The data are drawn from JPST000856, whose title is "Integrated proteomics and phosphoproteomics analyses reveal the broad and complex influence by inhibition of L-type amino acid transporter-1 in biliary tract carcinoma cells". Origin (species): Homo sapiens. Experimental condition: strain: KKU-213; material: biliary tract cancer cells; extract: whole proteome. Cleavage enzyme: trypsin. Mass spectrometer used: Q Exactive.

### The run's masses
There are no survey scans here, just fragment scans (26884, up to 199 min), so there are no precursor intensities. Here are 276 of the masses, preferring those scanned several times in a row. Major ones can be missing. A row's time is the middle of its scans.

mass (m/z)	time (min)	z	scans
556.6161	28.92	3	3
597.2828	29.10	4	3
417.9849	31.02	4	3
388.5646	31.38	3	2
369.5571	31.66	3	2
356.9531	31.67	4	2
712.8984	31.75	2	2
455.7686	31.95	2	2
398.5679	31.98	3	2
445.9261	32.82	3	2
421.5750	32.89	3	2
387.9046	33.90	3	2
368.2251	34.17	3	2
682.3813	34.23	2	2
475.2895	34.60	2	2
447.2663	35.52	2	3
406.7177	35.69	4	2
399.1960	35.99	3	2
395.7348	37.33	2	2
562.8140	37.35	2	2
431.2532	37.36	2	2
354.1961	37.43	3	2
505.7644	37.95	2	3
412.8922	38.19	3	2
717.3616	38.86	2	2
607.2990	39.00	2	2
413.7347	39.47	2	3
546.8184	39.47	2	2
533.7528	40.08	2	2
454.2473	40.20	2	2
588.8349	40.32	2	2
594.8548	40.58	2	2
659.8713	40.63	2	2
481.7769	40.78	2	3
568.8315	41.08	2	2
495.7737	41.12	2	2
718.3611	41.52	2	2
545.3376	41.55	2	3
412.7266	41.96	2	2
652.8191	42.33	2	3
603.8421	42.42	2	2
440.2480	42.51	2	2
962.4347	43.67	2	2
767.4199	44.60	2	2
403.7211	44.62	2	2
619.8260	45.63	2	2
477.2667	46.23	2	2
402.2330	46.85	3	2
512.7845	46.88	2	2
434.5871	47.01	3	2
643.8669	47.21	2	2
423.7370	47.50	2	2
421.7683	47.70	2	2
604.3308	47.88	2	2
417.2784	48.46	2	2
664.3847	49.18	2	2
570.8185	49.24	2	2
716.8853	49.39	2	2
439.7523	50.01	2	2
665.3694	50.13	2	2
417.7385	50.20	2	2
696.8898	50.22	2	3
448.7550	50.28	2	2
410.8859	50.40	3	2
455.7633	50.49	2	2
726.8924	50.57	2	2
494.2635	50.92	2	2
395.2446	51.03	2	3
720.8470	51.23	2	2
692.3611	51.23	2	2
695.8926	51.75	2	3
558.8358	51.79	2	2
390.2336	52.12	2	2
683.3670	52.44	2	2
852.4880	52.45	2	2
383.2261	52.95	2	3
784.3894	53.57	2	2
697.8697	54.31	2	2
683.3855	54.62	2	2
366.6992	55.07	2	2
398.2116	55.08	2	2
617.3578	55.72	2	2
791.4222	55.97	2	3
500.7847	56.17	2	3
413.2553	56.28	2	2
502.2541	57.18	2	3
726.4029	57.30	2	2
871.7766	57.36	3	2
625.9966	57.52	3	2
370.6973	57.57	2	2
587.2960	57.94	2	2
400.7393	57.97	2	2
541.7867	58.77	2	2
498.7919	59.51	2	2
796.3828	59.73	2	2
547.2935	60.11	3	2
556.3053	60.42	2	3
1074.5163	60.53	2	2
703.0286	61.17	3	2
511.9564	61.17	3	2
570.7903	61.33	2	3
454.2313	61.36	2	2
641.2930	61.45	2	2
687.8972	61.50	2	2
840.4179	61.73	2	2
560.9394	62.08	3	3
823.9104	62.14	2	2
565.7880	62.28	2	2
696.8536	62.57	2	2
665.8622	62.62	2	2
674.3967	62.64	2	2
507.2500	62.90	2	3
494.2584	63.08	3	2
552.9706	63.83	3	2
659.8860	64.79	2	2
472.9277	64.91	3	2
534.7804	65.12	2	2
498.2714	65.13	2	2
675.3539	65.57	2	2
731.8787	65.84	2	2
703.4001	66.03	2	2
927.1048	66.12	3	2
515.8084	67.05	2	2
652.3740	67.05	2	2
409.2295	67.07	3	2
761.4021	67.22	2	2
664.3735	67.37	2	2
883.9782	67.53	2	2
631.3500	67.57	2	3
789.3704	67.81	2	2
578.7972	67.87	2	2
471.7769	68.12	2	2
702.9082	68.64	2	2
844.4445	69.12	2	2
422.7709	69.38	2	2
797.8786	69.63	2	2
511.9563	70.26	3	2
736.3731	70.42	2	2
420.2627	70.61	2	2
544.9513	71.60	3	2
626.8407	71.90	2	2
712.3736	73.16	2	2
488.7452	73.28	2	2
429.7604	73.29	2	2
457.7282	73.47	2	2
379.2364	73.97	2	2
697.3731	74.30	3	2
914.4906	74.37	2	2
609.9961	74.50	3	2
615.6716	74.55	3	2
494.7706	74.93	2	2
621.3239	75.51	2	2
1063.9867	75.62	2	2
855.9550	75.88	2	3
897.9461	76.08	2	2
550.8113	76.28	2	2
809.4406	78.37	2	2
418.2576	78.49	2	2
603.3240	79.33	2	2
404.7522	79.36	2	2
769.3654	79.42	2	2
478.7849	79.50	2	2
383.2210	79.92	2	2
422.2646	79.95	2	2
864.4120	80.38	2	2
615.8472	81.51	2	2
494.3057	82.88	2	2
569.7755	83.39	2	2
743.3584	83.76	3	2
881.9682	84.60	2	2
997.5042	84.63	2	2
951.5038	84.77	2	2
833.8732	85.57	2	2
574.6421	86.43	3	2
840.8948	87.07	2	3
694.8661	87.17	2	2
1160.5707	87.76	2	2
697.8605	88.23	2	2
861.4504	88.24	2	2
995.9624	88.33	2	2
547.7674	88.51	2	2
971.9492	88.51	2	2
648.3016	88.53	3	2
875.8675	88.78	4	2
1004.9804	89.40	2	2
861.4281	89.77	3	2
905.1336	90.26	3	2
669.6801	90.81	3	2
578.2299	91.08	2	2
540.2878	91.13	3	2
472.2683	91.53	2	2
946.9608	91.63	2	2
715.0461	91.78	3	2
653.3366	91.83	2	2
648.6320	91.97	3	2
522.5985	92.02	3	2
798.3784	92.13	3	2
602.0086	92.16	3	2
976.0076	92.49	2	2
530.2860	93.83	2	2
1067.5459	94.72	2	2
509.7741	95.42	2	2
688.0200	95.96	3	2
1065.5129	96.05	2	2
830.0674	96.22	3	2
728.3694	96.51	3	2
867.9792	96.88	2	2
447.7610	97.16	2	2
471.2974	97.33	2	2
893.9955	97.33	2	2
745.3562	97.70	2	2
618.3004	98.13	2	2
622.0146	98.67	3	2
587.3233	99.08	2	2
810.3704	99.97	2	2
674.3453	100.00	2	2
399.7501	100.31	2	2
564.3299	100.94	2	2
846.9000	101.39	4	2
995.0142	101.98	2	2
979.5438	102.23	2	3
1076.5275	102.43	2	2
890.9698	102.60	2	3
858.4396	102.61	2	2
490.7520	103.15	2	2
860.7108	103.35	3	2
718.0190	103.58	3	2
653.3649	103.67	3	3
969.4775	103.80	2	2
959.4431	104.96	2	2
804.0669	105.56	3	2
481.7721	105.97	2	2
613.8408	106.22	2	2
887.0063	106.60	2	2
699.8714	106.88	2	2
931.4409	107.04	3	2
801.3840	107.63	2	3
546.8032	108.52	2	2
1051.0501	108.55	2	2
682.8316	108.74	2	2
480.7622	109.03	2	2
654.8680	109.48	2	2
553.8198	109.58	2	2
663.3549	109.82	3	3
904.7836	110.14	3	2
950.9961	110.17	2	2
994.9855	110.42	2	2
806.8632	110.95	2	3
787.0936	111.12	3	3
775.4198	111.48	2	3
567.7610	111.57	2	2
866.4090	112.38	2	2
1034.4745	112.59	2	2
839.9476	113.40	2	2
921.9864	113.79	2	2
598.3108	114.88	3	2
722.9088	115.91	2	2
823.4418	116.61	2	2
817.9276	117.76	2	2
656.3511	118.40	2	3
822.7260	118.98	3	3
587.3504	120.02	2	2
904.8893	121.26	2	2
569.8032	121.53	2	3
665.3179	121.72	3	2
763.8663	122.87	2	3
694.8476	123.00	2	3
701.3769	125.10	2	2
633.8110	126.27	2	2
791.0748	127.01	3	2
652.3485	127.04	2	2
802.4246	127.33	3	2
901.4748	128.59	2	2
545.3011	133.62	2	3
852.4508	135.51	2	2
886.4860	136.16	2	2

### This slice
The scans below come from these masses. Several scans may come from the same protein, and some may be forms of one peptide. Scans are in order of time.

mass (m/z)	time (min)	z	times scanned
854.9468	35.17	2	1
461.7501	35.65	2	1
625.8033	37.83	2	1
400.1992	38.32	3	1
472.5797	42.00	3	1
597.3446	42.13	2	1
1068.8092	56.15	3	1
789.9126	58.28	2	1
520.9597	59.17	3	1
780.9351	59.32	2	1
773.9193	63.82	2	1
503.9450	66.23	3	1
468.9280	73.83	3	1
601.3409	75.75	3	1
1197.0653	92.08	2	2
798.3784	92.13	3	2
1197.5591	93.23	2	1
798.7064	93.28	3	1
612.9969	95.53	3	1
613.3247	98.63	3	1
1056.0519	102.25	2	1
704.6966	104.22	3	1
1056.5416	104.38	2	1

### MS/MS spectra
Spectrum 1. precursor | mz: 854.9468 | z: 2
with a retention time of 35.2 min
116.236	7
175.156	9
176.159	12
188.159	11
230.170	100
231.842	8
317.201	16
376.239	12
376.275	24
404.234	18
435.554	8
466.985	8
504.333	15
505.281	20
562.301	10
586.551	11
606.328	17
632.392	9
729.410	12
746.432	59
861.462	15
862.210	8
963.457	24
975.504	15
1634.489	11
Putative peptide: (+229.16)-SSTTQNN(+0.98)NQQK(+229.16) [confident, 99%]
Fragment assignments:
376.275: y1
504.333: y2
632.392: y3
746.432: y4
861.462: y5
975.504: y6
317.201: b1
404.234: b2
505.281: b3
606.328: b4
963.457: b7
729.410: y4-NH3
376.239: a2
230.170: cleaved tag

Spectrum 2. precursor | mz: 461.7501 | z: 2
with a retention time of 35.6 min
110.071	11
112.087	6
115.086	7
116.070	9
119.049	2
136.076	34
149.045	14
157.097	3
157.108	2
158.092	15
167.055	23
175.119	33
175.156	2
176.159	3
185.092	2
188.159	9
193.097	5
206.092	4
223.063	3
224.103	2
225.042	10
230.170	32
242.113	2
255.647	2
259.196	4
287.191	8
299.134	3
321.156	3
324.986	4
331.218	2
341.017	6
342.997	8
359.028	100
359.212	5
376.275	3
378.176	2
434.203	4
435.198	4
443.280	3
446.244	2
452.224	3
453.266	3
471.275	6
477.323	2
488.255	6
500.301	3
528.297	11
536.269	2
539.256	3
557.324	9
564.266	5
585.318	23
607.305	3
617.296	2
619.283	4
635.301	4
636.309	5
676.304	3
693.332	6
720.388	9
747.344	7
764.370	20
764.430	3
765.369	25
Putative peptide: (+229.16)-GPSGGYR [confident, 99%]
Fragment assignments:
175.119: y1
452.224: y4
539.256: y5
636.309: y6
287.191: b1
471.275: b3
528.297: b4
585.318: b5
157.108: y1-H2O
158.092: y1-NH3
321.156: y2-NH3
378.176: y3-NH3
435.198: y4-NH3
619.283: y6-NH3
453.266: b3-H2O
259.196: a1
443.280: a3
500.301: a4
557.324: a5
224.103: int PSG-H2O
242.113: int PSG
299.134: int PSGG
112.087: imm. R-NH3
136.076: imm. Y
230.170: cleaved tag

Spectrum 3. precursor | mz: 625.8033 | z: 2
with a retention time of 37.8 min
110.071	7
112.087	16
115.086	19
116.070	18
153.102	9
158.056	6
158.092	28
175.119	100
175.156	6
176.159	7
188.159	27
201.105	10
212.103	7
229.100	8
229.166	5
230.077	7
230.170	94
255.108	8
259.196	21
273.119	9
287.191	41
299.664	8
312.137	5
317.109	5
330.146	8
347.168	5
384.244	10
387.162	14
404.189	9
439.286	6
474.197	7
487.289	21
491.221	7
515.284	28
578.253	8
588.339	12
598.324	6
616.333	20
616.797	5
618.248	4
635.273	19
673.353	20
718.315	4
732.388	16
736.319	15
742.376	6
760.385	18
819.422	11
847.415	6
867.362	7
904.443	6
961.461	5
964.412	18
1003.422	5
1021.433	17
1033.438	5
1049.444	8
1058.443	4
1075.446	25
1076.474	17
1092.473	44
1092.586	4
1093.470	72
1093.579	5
Putative peptide: (+229.16)-GPMTGSSGGDR [confident, 99%]
Fragment assignments:
175.119: y1
347.168: y3
404.189: y4
491.221: y5
578.253: y6
635.273: y7
736.319: y8
867.362: y9
964.412: y10
287.191: b1
384.244: b2
515.284: b3
616.333: b4
673.353: b5
760.385: b6
847.415: b7
904.443: b8
961.461: b9
158.092: y1-NH3
273.119: y2-NH3
387.162: y4-NH3
474.197: y5-NH3
618.248: y7-NH3
718.315: y8-H2O
598.324: b4-H2O
742.376: b6-H2O
259.196: a1
487.289: a3
588.339: a4
732.388: a6
819.422: a7
616.797: precursor-H2O²⁺
201.105: int PM-CO
229.100: int PM
230.077: int GGD
312.137: int PMT-H2O
317.109: int SGGD
330.146: int PMT
112.087: imm. R-NH3
230.170: cleaved tag

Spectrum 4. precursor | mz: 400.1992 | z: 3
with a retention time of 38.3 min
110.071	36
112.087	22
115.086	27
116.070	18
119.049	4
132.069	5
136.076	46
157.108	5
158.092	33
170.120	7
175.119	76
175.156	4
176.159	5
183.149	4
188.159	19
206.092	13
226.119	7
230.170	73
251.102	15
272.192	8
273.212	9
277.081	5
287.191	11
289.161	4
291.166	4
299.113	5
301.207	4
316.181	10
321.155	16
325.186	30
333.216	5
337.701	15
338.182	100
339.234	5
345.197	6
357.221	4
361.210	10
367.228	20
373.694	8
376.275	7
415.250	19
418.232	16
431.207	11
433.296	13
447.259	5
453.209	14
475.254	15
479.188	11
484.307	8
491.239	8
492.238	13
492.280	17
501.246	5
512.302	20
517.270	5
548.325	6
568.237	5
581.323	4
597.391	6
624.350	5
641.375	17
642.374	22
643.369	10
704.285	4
Putative peptide: (+229.16)-MGGRN(+0.98)DYR [confident, 99%]
Fragment assignments:
175.119: y1
338.182: y2
453.209: y3
568.237: y4
361.210: b1
418.232: b2
475.254: b3
316.181: b4²⁺
373.694: b5²⁺
431.207: b6²⁺
157.108: y1-H2O
158.092: y1-NH3
321.155: y2-NH3
333.216: a1
447.259: a3
112.087: imm. R-NH3
136.076: imm. Y
230.170: cleaved tag

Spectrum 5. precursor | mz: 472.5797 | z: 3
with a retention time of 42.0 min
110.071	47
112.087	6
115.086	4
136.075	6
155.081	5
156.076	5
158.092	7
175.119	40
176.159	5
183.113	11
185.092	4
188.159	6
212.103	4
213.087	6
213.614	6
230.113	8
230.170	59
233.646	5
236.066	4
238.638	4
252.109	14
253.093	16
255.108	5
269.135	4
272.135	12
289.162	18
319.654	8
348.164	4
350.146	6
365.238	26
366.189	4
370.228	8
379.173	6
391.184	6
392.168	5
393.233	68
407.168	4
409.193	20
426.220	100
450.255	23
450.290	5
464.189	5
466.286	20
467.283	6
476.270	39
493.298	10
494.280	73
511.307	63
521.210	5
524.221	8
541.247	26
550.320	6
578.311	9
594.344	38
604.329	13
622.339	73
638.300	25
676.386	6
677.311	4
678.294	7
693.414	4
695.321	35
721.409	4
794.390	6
Putative peptide: (+229.16)-YTQVGPDHNR [confident, 99%]
Fragment assignments:
175.119: y1
289.162: y2
426.220: y3
213.614: y3²⁺
541.247: y4
638.300: y5
319.654: y5²⁺
695.321: y6
348.164: y6²⁺
794.390: y7
393.233: b1
494.280: b2
622.339: b3
721.409: b4
158.092: y1-NH3
272.135: y2-NH3
409.193: y3-NH3
524.221: y4-NH3
677.311: y6-H2O
678.294: y6-NH3
476.270: b2-H2O
604.329: b3-H2O
365.238: a1
466.286: a2
594.344: a3
693.414: a4
155.081: int GP
185.092: int PD-CO
212.103: int TQ-H2O
213.087: int PD
230.113: int TQ
252.109: int HN
253.093: int DH
350.146: int PDH
407.168: int GPDH
464.189: int PDHN
110.071: imm. H
112.087: imm. R-NH3
136.075: imm. Y
230.170: cleaved tag

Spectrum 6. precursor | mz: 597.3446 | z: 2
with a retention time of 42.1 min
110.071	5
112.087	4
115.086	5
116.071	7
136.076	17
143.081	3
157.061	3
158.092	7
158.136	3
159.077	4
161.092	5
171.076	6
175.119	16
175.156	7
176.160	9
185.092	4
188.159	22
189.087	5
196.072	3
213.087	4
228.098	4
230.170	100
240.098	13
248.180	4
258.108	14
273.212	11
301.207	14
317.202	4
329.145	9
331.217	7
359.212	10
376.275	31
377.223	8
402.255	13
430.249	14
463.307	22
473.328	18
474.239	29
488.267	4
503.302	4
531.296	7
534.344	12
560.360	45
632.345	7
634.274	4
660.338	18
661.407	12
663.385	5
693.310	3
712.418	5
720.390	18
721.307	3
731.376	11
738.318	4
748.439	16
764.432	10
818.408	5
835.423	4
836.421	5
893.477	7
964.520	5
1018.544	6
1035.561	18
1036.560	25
Putative peptide: (+229.16)-AETEASK(+229.16) [confident, 99%]
Fragment assignments:
376.275: y1
463.307: y2
534.344: y3
663.385: y4
764.432: y5
893.477: y6
301.207: b1
430.249: b2
531.296: b3
660.338: b4
731.376: b5
818.408: b6
273.212: a1
402.255: a2
503.302: a3
632.345: a4
230.170: cleaved tag

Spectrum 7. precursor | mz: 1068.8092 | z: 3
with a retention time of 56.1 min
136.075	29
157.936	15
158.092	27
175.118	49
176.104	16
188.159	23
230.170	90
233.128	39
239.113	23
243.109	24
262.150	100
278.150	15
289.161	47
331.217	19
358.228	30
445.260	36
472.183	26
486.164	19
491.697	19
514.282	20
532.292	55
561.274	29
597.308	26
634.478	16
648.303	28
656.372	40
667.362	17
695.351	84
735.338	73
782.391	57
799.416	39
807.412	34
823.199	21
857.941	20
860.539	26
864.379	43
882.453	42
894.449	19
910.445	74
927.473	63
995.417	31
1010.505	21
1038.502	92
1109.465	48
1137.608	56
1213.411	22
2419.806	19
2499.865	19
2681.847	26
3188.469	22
Putative peptide: (+229.16)-QSSYSQQPYNNQGQQQNMESSGSQGGR [confident, 99%]
Fragment assignments:
175.118: y1
289.161: y3
561.274: y6
648.303: y7
735.338: y8
864.379: y9
995.417: y10
1109.465: y11
358.228: b1
445.260: b2
532.292: b3
695.351: b4
782.391: b5
910.445: b6
1038.502: b7
158.092: y1-NH3
514.282: b3-H2O
667.362: a4
882.453: a6
1010.505: a7
243.109: int NQ
136.075: imm. Y
230.170: cleaved tag

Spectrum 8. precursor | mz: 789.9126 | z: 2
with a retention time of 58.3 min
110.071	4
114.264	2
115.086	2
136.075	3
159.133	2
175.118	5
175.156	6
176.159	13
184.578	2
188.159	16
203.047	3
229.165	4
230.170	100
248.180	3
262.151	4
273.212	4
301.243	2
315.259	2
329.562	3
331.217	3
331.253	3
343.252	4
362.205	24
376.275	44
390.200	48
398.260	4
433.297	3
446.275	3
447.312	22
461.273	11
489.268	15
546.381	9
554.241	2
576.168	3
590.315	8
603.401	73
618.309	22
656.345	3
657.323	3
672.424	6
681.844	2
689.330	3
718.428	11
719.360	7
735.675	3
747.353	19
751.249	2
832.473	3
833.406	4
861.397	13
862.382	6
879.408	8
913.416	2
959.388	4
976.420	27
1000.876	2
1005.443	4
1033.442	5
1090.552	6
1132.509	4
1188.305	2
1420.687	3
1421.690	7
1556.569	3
Putative peptide: (+229.16)-C(+57.02)VEENN(+0.98)GVAK(+229.16) [confident, 99%]
Fragment assignments:
376.275: y1
447.312: y2
546.381: y3
603.401: y4
718.428: y5
832.473: y6
1090.552: y8
390.200: b1
489.268: b2
618.309: b3
747.353: b4
861.397: b5
976.420: b6
1033.442: b7
1132.509: b8
959.388: b6-NH3
362.205: a1
461.273: a2
590.315: a3
719.360: a4
1005.443: a7
230.170: cleaved tag

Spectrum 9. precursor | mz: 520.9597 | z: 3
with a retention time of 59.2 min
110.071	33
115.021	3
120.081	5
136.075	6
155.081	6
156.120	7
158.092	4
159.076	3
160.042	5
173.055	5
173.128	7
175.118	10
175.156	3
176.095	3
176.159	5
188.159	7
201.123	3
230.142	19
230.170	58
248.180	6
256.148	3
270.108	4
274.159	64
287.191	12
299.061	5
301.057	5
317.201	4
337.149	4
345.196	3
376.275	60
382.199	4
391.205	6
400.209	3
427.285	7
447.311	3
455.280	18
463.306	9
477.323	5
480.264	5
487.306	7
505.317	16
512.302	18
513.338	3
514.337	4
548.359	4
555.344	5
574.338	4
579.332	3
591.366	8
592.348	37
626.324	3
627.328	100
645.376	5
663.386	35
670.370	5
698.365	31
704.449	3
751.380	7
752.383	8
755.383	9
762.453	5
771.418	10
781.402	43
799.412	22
Putative peptide: (+229.16)-GPAGDATVASEK(+229.16) [confident, 99%]
Fragment assignments:
376.275: y1
505.317: y2
592.348: y3
663.386: y4
762.453: y5
287.191: b1
455.280: b3
512.302: b4
627.328: b5
698.365: b6
799.412: b7
487.306: y2-H2O
574.338: y3-H2O
645.376: y4-H2O
781.402: b7-H2O
427.285: a3
670.370: a6
771.418: a7
159.076: int AS
173.055: int GD
173.128: int TV-CO
201.123: int TV
230.170: cleaved tag

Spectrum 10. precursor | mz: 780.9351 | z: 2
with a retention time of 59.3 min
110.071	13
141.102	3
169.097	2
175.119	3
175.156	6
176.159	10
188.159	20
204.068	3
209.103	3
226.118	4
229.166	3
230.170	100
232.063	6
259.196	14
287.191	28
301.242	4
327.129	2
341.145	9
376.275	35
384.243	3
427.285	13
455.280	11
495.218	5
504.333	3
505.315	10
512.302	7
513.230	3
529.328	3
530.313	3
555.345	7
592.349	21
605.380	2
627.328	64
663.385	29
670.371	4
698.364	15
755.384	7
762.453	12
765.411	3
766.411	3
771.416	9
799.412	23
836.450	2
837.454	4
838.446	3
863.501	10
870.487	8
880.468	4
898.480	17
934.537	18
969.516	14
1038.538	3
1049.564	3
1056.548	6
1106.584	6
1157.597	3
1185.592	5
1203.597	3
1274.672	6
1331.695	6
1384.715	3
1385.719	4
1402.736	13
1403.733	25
The same neutral mass as scan 9, at another charge and at about the same time. Shared peaks include that scan's b5, b6, b7, y1, y2, y3, y4 and y5.
Putative peptide: (+229.16)-GPAGDATVASEK(+229.16) [confident, 99%]
Fragment assignments:
376.275: y1
505.315: y2
592.349: y3
663.385: y4
762.453: y5
863.501: y6
934.537: y7
1049.564: y8
1106.584: y9
1274.672: y11
287.191: b1
384.243: b2
455.280: b3
512.302: b4
627.328: b5
698.364: b6
799.412: b7
898.480: b8
969.516: b9
1056.548: b10
1185.592: b11
880.468: b8-H2O
1038.538: b10-H2O
259.196: a1
427.285: a3
670.371: a6
771.416: a7
870.487: a8
1157.597: a11
141.102: int PA-CO
169.097: int PA
226.118: int PAG
341.145: int PAGD
513.230: int PAGDAT
230.170: cleaved tag

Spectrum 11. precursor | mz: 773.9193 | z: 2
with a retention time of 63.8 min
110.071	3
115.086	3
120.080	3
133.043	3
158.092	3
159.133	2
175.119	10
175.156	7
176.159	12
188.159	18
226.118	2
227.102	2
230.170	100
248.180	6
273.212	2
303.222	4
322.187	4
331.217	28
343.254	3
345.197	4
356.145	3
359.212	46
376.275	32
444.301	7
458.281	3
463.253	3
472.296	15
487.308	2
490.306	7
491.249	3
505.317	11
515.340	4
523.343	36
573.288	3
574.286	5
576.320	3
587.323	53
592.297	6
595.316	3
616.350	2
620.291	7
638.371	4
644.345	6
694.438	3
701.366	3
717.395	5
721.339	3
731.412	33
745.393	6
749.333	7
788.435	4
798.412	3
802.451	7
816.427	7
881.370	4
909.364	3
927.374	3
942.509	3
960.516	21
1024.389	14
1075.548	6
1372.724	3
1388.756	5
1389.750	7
Putative peptide: (+229.16)-ELN(+0.98)GTAPEEK(+229.16) [confident, 99%]
Fragment assignments:
376.275: y1
505.317: y2
731.412: y4
802.451: y5
960.516: y7
1075.548: y8
359.212: b1
472.296: b2
587.323: b3
644.345: b4
745.393: b5
816.427: b6
487.308: y2-H2O
616.350: y3-H2O
942.509: y7-H2O
798.412: b6-H2O
331.217: a1
444.301: a2
717.395: a5
788.435: a6
227.102: int PE
356.145: int PEE
230.170: cleaved tag

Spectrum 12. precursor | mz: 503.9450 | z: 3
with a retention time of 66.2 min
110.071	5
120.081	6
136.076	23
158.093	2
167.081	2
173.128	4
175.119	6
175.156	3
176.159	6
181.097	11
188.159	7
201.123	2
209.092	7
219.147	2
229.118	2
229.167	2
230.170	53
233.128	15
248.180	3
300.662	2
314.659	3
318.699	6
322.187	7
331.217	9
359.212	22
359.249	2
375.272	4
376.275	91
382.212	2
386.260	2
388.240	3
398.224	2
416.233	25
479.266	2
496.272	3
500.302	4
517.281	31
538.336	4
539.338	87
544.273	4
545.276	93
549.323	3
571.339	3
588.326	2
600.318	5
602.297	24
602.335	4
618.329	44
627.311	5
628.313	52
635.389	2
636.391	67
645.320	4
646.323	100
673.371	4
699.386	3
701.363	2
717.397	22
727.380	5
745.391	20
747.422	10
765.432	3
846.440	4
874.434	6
Putative peptide: (+229.16)-EGETVEPYK(+229.16) [confident, 99%]
Fragment assignments:
376.275: y1
539.338: y2
636.391: y3
318.699: y3²⁺
765.432: y4
359.212: b1
416.233: b2
545.276: b3
646.323: b4
745.391: b5
874.434: b6
359.249: y1-NH3
747.422: y4-H2O
398.224: b2-H2O
628.313: b4-H2O
727.380: b5-H2O
331.217: a1
388.240: a2
517.281: a3
618.329: a4
717.397: a5
846.440: a6
173.128: int TV-CO
201.123: int TV
229.118: int VE
136.076: imm. Y
230.170: cleaved tag

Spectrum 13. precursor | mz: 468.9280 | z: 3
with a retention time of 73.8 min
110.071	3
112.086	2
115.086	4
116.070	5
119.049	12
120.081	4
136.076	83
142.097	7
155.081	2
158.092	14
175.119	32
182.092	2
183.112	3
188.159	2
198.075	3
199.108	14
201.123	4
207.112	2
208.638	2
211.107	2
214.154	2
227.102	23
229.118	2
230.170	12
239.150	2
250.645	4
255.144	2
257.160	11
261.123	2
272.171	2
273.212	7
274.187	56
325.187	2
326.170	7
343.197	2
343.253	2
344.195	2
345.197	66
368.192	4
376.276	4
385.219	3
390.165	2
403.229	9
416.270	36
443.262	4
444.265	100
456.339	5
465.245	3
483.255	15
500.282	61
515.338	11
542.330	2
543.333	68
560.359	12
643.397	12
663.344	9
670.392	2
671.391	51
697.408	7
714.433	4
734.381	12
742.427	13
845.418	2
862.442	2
Putative peptide: (+229.16)-DVVQAYPEVR [confident, 99%]
Fragment assignments:
175.119: y1
274.187: y2
403.229: y3
500.282: y4
250.645: y4²⁺
663.344: y5
734.381: y6
862.442: y7
345.197: b1
444.265: b2
543.333: b3
671.391: b4
742.427: b5
158.092: y1-NH3
257.160: y2-NH3
385.219: y3-H2O
483.255: y4-NH3
845.418: y7-NH3
416.270: a2
515.338: a3
643.397: a4
714.433: a5
199.108: int PE-CO
201.123: int EV-CO
211.107: int EV-H2O
227.102: int PE
229.118: int EV
261.123: int YP
326.170: int PEV
390.165: int YPE
112.086: imm. R-NH3
136.076: imm. Y
230.170: cleaved tag

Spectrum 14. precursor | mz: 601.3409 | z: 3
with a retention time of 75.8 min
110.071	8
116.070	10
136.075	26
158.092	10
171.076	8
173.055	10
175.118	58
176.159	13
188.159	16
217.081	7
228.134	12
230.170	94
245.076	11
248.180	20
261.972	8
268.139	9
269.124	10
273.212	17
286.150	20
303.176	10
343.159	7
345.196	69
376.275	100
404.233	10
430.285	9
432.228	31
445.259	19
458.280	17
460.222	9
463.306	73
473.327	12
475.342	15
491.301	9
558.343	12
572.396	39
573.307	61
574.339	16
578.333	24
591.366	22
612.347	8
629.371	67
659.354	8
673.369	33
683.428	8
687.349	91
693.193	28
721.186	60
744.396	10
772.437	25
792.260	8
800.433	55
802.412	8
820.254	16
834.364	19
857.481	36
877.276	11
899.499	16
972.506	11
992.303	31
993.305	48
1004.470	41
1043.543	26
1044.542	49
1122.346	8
Putative peptide: unidentified

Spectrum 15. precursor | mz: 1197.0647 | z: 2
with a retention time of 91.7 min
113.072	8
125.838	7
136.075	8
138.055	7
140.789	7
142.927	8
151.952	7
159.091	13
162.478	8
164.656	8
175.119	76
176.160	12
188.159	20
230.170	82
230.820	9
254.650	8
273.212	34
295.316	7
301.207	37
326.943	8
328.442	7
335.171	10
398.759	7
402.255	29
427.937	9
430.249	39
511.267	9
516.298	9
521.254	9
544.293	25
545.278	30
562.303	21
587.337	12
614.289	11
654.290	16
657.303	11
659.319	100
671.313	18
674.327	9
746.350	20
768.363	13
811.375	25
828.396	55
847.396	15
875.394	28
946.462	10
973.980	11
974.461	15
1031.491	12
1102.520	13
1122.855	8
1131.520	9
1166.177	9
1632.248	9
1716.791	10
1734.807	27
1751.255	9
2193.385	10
Putative peptide: (+229.16)-AENN(+0.98)SEVGASGYGVPGPTWDR [probable, 90%] or (+229.16)-AEN(+0.98)NSEVGASGYGVPGPTWDR [unlikely, 5%]
Localization is not certain.
Fragment assignments, assuming the first:
175.119: y1
674.327: y5
828.396: y7
1734.807: y17
301.207: b1
430.249: b2
544.293: b3
659.319: b4
746.350: b5
875.394: b6
974.461: b7
1031.491: b8
1102.520: b9
657.303: y5-NH3
811.375: y7-NH3
1716.791: y17-H2O
273.212: a1
402.255: a2
516.298: a3
847.396: a6
946.462: a7
654.290: int PGPTWD
136.075: imm. Y
159.091: imm. W
230.170: cleaved tag

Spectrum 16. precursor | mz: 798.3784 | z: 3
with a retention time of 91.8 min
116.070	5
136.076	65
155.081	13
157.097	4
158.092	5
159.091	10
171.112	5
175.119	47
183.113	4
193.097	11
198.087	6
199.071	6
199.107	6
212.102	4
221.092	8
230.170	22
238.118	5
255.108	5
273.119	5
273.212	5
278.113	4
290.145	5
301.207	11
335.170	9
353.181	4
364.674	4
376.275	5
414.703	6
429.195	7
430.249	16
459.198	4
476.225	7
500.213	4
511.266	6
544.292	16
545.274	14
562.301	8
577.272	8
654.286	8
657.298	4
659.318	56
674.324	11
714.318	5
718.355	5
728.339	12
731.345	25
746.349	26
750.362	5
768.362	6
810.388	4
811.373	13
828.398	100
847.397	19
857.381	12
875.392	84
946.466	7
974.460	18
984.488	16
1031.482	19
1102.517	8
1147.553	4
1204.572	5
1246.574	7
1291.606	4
The same neutral mass as scan 15, at another charge and at about the same time. Recurring here: scan 15's b5, b6, b7, b8, b9, y1, y5 and y7.
Putative peptide: (+229.16)-AENN(+0.98)SEVGASGYGVPGPTWDR [likely, 65%] or (+229.16)-AEN(+0.98)NSEVGASGYGVPGPTWDR [unlikely, 30%]
Localization is not certain.
Fragment assignments, assuming the first:
175.119: y1
290.145: y2
476.225: y3
577.272: y4
674.324: y5
731.345: y6
828.398: y7
414.703: y7²⁺
984.488: y9
1147.553: y10
1204.572: y11
1291.606: y12
301.207: b1
430.249: b2
544.292: b3
659.318: b4
746.349: b5
875.392: b6
974.460: b7
1031.482: b8
1102.517: b9
1246.574: b11
158.092: y1-NH3
273.119: y2-NH3
459.198: y3-NH3
657.298: y5-NH3
714.318: y6-NH3
810.388: y7-H2O
811.373: y7-NH3
728.339: b5-H2O
857.381: b6-H2O
273.212: a1
718.355: a5
847.397: a6
946.466: a7
155.081: int PG
157.097: int VG
171.112: int PT-CO
193.097: int GY-CO
199.107: int PT
221.092: int GY
278.113: int GYG
353.181: int PGPT
500.213: int PTWD
654.286: int PGPTWD
136.076: imm. Y
159.091: imm. W
230.170: cleaved tag

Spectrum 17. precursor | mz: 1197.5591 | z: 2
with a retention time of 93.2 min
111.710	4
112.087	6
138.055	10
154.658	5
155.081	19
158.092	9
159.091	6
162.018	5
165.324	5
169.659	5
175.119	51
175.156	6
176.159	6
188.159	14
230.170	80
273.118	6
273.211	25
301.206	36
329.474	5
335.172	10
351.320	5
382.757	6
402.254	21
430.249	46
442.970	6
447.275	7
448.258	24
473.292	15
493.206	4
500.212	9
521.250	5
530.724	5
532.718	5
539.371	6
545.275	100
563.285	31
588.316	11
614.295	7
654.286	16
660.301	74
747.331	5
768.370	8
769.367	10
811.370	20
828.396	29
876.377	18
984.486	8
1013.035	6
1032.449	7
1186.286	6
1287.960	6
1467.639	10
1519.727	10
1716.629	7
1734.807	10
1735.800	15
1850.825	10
Relative to scan 15, this peptide measures about 0.99 Da heavier. The peaks in common include that scan's b1, b2, y1, y7 and y17. Shifted by that mass: scan 15's b3 to 545.275, b4 to 660.301, b5 to 747.331, b6 to 876.377.
Putative peptide: (+229.16)-AEN(+0.98)N(+0.98)SEVGASGYGVPGPTWDR [confident, 99%]
Fragment assignments:
175.119: y1
828.396: y7
984.486: y9
1734.807: y17
301.206: b1
430.249: b2
545.275: b3
660.301: b4
747.331: b5
876.377: b6
1467.639: b13
158.092: y1-NH3
273.118: y2-NH3
811.370: y7-NH3
273.211: a1
402.254: a2
155.081: int PG
500.212: int PTWD
654.286: int PGPTWD
112.087: imm. R-NH3
159.091: imm. W
230.170: cleaved tag
1735.800: y17 13C

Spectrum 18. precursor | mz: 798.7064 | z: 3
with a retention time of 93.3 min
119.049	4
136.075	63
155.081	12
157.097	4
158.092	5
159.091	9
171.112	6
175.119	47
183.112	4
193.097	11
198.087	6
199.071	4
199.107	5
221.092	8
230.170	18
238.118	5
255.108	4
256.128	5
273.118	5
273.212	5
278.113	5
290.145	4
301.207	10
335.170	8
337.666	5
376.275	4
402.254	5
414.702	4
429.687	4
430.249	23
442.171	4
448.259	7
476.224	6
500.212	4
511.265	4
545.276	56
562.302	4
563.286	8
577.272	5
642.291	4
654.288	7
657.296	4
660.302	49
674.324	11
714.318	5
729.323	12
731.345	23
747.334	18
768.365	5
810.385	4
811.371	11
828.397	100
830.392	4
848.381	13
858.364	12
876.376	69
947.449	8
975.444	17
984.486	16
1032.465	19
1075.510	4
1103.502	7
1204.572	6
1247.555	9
Same neutral mass as scan 17, in a different charge state and at about the same time. Shared peaks include scan 17's b2, b3, b4, b5, b6, y1, y7 and y9.
Putative peptide: (+229.16)-AEN(+0.98)N(+0.98)SEVGASGYGVPGPTWDR [confident, 99%]
Fragment assignments:
175.119: y1
290.145: y2
476.224: y3
577.272: y4
674.324: y5
337.666: y5²⁺
731.345: y6
828.397: y7
414.702: y7²⁺
984.486: y9
1204.572: y11
301.207: b1
430.249: b2
545.276: b3
660.302: b4
747.334: b5
876.376: b6
975.444: b7
1032.465: b8
1103.502: b9
1247.555: b11
158.092: y1-NH3
273.118: y2-NH3
657.296: y5-NH3
714.318: y6-NH3
810.385: y7-H2O
811.371: y7-NH3
642.291: b4-H2O
729.323: b5-H2O
858.364: b6-H2O
273.212: a1
402.254: a2
848.381: a6
947.449: a7
1075.510: a9
155.081: int PG
157.097: int VG
171.112: int PT-CO
193.097: int GY-CO
199.107: int PT
221.092: int GY
238.118: int GPT-H2O
256.128: int GPT
278.113: int GYG
500.212: int PTWD
654.288: int PGPTWD
136.075: imm. Y
159.091: imm. W
230.170: cleaved tag

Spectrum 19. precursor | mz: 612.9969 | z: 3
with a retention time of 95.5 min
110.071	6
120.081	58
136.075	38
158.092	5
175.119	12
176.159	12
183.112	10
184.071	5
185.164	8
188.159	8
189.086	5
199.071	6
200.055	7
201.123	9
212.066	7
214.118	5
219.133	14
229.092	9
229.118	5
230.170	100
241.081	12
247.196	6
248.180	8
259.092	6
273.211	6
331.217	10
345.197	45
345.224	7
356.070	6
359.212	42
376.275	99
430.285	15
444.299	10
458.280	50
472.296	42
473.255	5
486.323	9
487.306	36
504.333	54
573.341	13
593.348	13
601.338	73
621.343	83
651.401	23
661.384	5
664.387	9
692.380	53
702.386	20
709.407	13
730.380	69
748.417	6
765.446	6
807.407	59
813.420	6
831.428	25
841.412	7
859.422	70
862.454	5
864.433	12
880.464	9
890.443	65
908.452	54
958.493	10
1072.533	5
Putative peptide: (+229.16)-ELEEEVNNFQK(+229.16) [confident, 99%]
Fragment assignments:
376.275: y1
504.333: y2
651.401: y3
765.446: y4
359.212: b1
472.296: b2
601.338: b3
730.380: b4
859.422: b5
958.493: b6
1072.533: b7
486.323: y2-H2O
487.306: y2-NH3
748.417: y4-NH3
862.454: y5-NH3
841.412: b5-H2O
331.217: a1
444.299: a2
573.341: a3
702.386: a4
831.428: a5
201.123: int EV-CO
214.118: int VN
229.092: int NN
229.118: int EV
241.081: int EE-H2O
259.092: int EE
120.081: imm. F
230.170: cleaved tag

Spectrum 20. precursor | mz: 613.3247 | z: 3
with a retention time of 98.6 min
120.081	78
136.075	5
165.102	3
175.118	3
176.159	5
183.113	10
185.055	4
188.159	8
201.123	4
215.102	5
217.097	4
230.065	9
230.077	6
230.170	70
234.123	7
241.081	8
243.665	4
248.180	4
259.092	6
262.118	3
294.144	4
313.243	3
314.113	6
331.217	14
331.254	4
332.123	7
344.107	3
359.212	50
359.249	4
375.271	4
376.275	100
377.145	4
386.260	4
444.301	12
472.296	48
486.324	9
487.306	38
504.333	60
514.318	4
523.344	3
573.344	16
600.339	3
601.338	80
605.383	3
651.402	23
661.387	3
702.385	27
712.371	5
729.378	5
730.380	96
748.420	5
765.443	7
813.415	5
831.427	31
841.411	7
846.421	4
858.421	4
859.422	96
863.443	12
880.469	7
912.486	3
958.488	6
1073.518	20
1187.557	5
Compared with scan 19, the neutral mass is about 0.98 Da heavier. The peaks in common include scan 19's b3, b4, b5, b6, y1, y2, y3 and y4. Shifted by that mass: scan 19's b7 to 1073.518.
Putative peptide: (+229.16)-ELEEEVN(+0.98)NFQK(+229.16) [confident, 99%]
Fragment assignments:
376.275: y1
504.333: y2
651.402: y3
765.443: y4
880.469: y5
359.212: b1
472.296: b2
601.338: b3
730.380: b4
859.422: b5
958.488: b6
1073.518: b7
1187.557: b8
359.249: y1-NH3
486.324: y2-H2O
487.306: y2-NH3
748.420: y4-NH3
863.443: y5-NH3
712.371: b4-H2O
841.411: b5-H2O
331.217: a1
444.301: a2
573.344: a3
702.385: a4
831.427: a5
215.102: int VN(+0.98)
230.077: int N(+0.98)N
234.123: int NF-CO
241.081: int EE-H2O
259.092: int EE
262.118: int NF
377.145: int N(+0.98)NF
120.081: imm. F
230.170: cleaved tag

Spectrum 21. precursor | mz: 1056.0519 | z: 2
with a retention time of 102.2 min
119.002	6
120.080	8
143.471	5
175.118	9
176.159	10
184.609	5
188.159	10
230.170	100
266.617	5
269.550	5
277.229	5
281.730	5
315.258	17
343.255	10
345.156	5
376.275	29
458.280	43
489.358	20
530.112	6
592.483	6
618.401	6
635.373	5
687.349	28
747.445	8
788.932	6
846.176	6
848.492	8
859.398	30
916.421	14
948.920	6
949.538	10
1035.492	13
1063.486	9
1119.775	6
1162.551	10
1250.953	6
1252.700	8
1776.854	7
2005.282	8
Putative peptide: (+229.16)-IDNDGDGFVTTEELK(+229.16) [confident, 99%]
Fragment assignments:
376.275: y1
489.358: y2
618.401: y3
747.445: y4
848.492: y5
949.538: y6
1252.700: y9
343.255: b1
458.280: b2
687.349: b4
859.398: b6
916.421: b7
1063.486: b8
1162.551: b9
315.258: a1
1035.492: a8
120.080: imm. F
230.170: cleaved tag

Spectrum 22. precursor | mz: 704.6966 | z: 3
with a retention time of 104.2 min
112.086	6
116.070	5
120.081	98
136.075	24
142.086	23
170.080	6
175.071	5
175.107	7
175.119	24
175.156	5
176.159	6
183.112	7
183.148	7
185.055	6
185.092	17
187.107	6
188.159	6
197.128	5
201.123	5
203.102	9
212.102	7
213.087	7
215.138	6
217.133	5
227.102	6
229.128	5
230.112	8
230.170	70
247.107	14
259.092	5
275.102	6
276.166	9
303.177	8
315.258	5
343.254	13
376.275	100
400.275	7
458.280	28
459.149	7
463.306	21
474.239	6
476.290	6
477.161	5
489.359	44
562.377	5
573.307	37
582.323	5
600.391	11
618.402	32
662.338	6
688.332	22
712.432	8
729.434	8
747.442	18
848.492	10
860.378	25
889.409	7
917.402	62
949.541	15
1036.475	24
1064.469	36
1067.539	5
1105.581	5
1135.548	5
Relative to scan 21, this peptide measures about 0.98 Da heavier. The peaks in common include scan 21's b1, b2, y1, y2, y3, y4, y5 and y6. Shifted by that mass: scan 21's b4 to 688.332, b6 to 860.378, b7 to 917.402, b8 to 1064.469.
Putative peptide: (+229.16)-IDN(+0.98)DGDGFVTTEELK(+229.16) [confident, 99%]
Fragment assignments:
376.275: y1
489.359: y2
618.402: y3
747.442: y4
848.492: y5
949.541: y6
343.254: b1
458.280: b2
573.307: b3
688.332: b4
860.378: b6
917.402: b7
1064.469: b8
600.391: y3-H2O
729.434: y4-H2O
315.258: a1
889.409: a7
1036.475: a8
175.107: int TT-CO
183.112: int VT-H2O
185.092: int TT-H2O
201.123: int VT
203.102: int TT
259.092: int EE
120.081: imm. F
230.170: cleaved tag

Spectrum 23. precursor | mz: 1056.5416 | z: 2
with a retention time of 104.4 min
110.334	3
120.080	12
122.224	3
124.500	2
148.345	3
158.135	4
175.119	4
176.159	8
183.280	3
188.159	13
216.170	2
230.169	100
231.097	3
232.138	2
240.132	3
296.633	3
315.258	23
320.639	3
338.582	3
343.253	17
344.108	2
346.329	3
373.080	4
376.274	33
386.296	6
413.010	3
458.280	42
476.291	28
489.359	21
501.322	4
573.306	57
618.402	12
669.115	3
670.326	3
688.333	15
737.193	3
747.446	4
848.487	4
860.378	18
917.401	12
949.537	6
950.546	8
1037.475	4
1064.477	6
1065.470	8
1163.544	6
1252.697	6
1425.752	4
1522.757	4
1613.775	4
The same neutral mass as scan 22, at another charge and at about the same time. The peaks in common include scan 22's b7, b8, y1, y2, y3, y4, y5 and y6.
Putative peptide: (+229.16)-IDN(+0.98)DGDGFVTTEELK(+229.16) [confident, 99%]
Fragment assignments:
376.274: y1
489.359: y2
618.402: y3
747.446: y4
848.487: y5
949.537: y6
1252.697: y9
343.253: b1
458.280: b2
573.306: b3
688.333: b4
860.378: b6
917.401: b7
1064.477: b8
1163.544: b9
1522.757: y12-NH3
670.326: b4-H2O
315.258: a1
231.097: int TE
120.080: imm. F
230.169: cleaved tag

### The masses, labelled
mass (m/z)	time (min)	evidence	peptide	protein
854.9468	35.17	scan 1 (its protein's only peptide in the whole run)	(+229.16)-SSTTQNN(+0.98)NQQK(+229.16)	CNOT2 (rests on one peptide)
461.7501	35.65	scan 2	(+229.16)-GPSGGYR	DHX9
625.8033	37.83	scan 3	(+229.16)-GPMTGSSGGDR	TAF15
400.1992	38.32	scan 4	(+229.16)-MGGRN(+0.98)DYR	TAF15
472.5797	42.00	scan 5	(+229.16)-YTQVGPDHNR	DHX9
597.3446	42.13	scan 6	(+229.16)-AETEASK(+229.16)	UNC45A
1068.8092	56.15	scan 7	(+229.16)-QSSYSQQPYNNQGQQQNMESSGSQGGR	TAF15
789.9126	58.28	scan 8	(+229.16)-C(+57.02)VEENN(+0.98)GVAK(+229.16)	SLC1A5
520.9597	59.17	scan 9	(+229.16)-GPAGDATVASEK(+229.16)	SLC1A5
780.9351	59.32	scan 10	(+229.16)-GPAGDATVASEK(+229.16)	SLC1A5
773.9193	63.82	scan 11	(+229.16)-ELN(+0.98)GTAPEEK(+229.16)	PLAA
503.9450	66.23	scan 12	(+229.16)-EGETVEPYK(+229.16)	DHX9
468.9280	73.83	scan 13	(+229.16)-DVVQAYPEVR	DHX9
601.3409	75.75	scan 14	no label	-
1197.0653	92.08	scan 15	(+229.16)-AENN(+0.98)SEVGASGYGVPGPTWDR (site uncertain)	DHX9
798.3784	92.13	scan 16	(+229.16)-AENN(+0.98)SEVGASGYGVPGPTWDR (site uncertain)	DHX9
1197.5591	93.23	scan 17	(+229.16)-AEN(+0.98)N(+0.98)SEVGASGYGVPGPTWDR	DHX9
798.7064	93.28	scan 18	(+229.16)-AEN(+0.98)N(+0.98)SEVGASGYGVPGPTWDR	DHX9
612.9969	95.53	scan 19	(+229.16)-ELEEEVNNFQK(+229.16)	SEPTIN11
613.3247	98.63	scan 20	(+229.16)-ELEEEVN(+0.98)NFQK(+229.16)	SEPTIN11
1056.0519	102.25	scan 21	(+229.16)-IDNDGDGFVTTEELK(+229.16)	RCN1
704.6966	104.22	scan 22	(+229.16)-IDN(+0.98)DGDGFVTTEELK(+229.16)	RCN1
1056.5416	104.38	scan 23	(+229.16)-IDN(+0.98)DGDGFVTTEELK(+229.16)	RCN1

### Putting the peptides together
- Scans 2, 5, 12, 13, 15, 16, 17 and 18: 5 peptides of ATP-dependent RNA helicase A (DHX9, Q08211). These scans cover residues 121-141, 200-209, 267-275, 529-538 and 1236-1242 of its 1270 residues.
- Scans 3, 4 and 7: 3 peptides of TATA-binding protein-associated factor 2N (TAF15, Q92804). These scans cover residues 75-101, 196-206 and 577-584 of its 592 residues.
- Scans 8, 9 and 10: 2 peptides of Neutral amino acid transporter B(0) (SLC1A5, Q15758). These scans cover residues 363-372 and 526-537 of its 541 residues.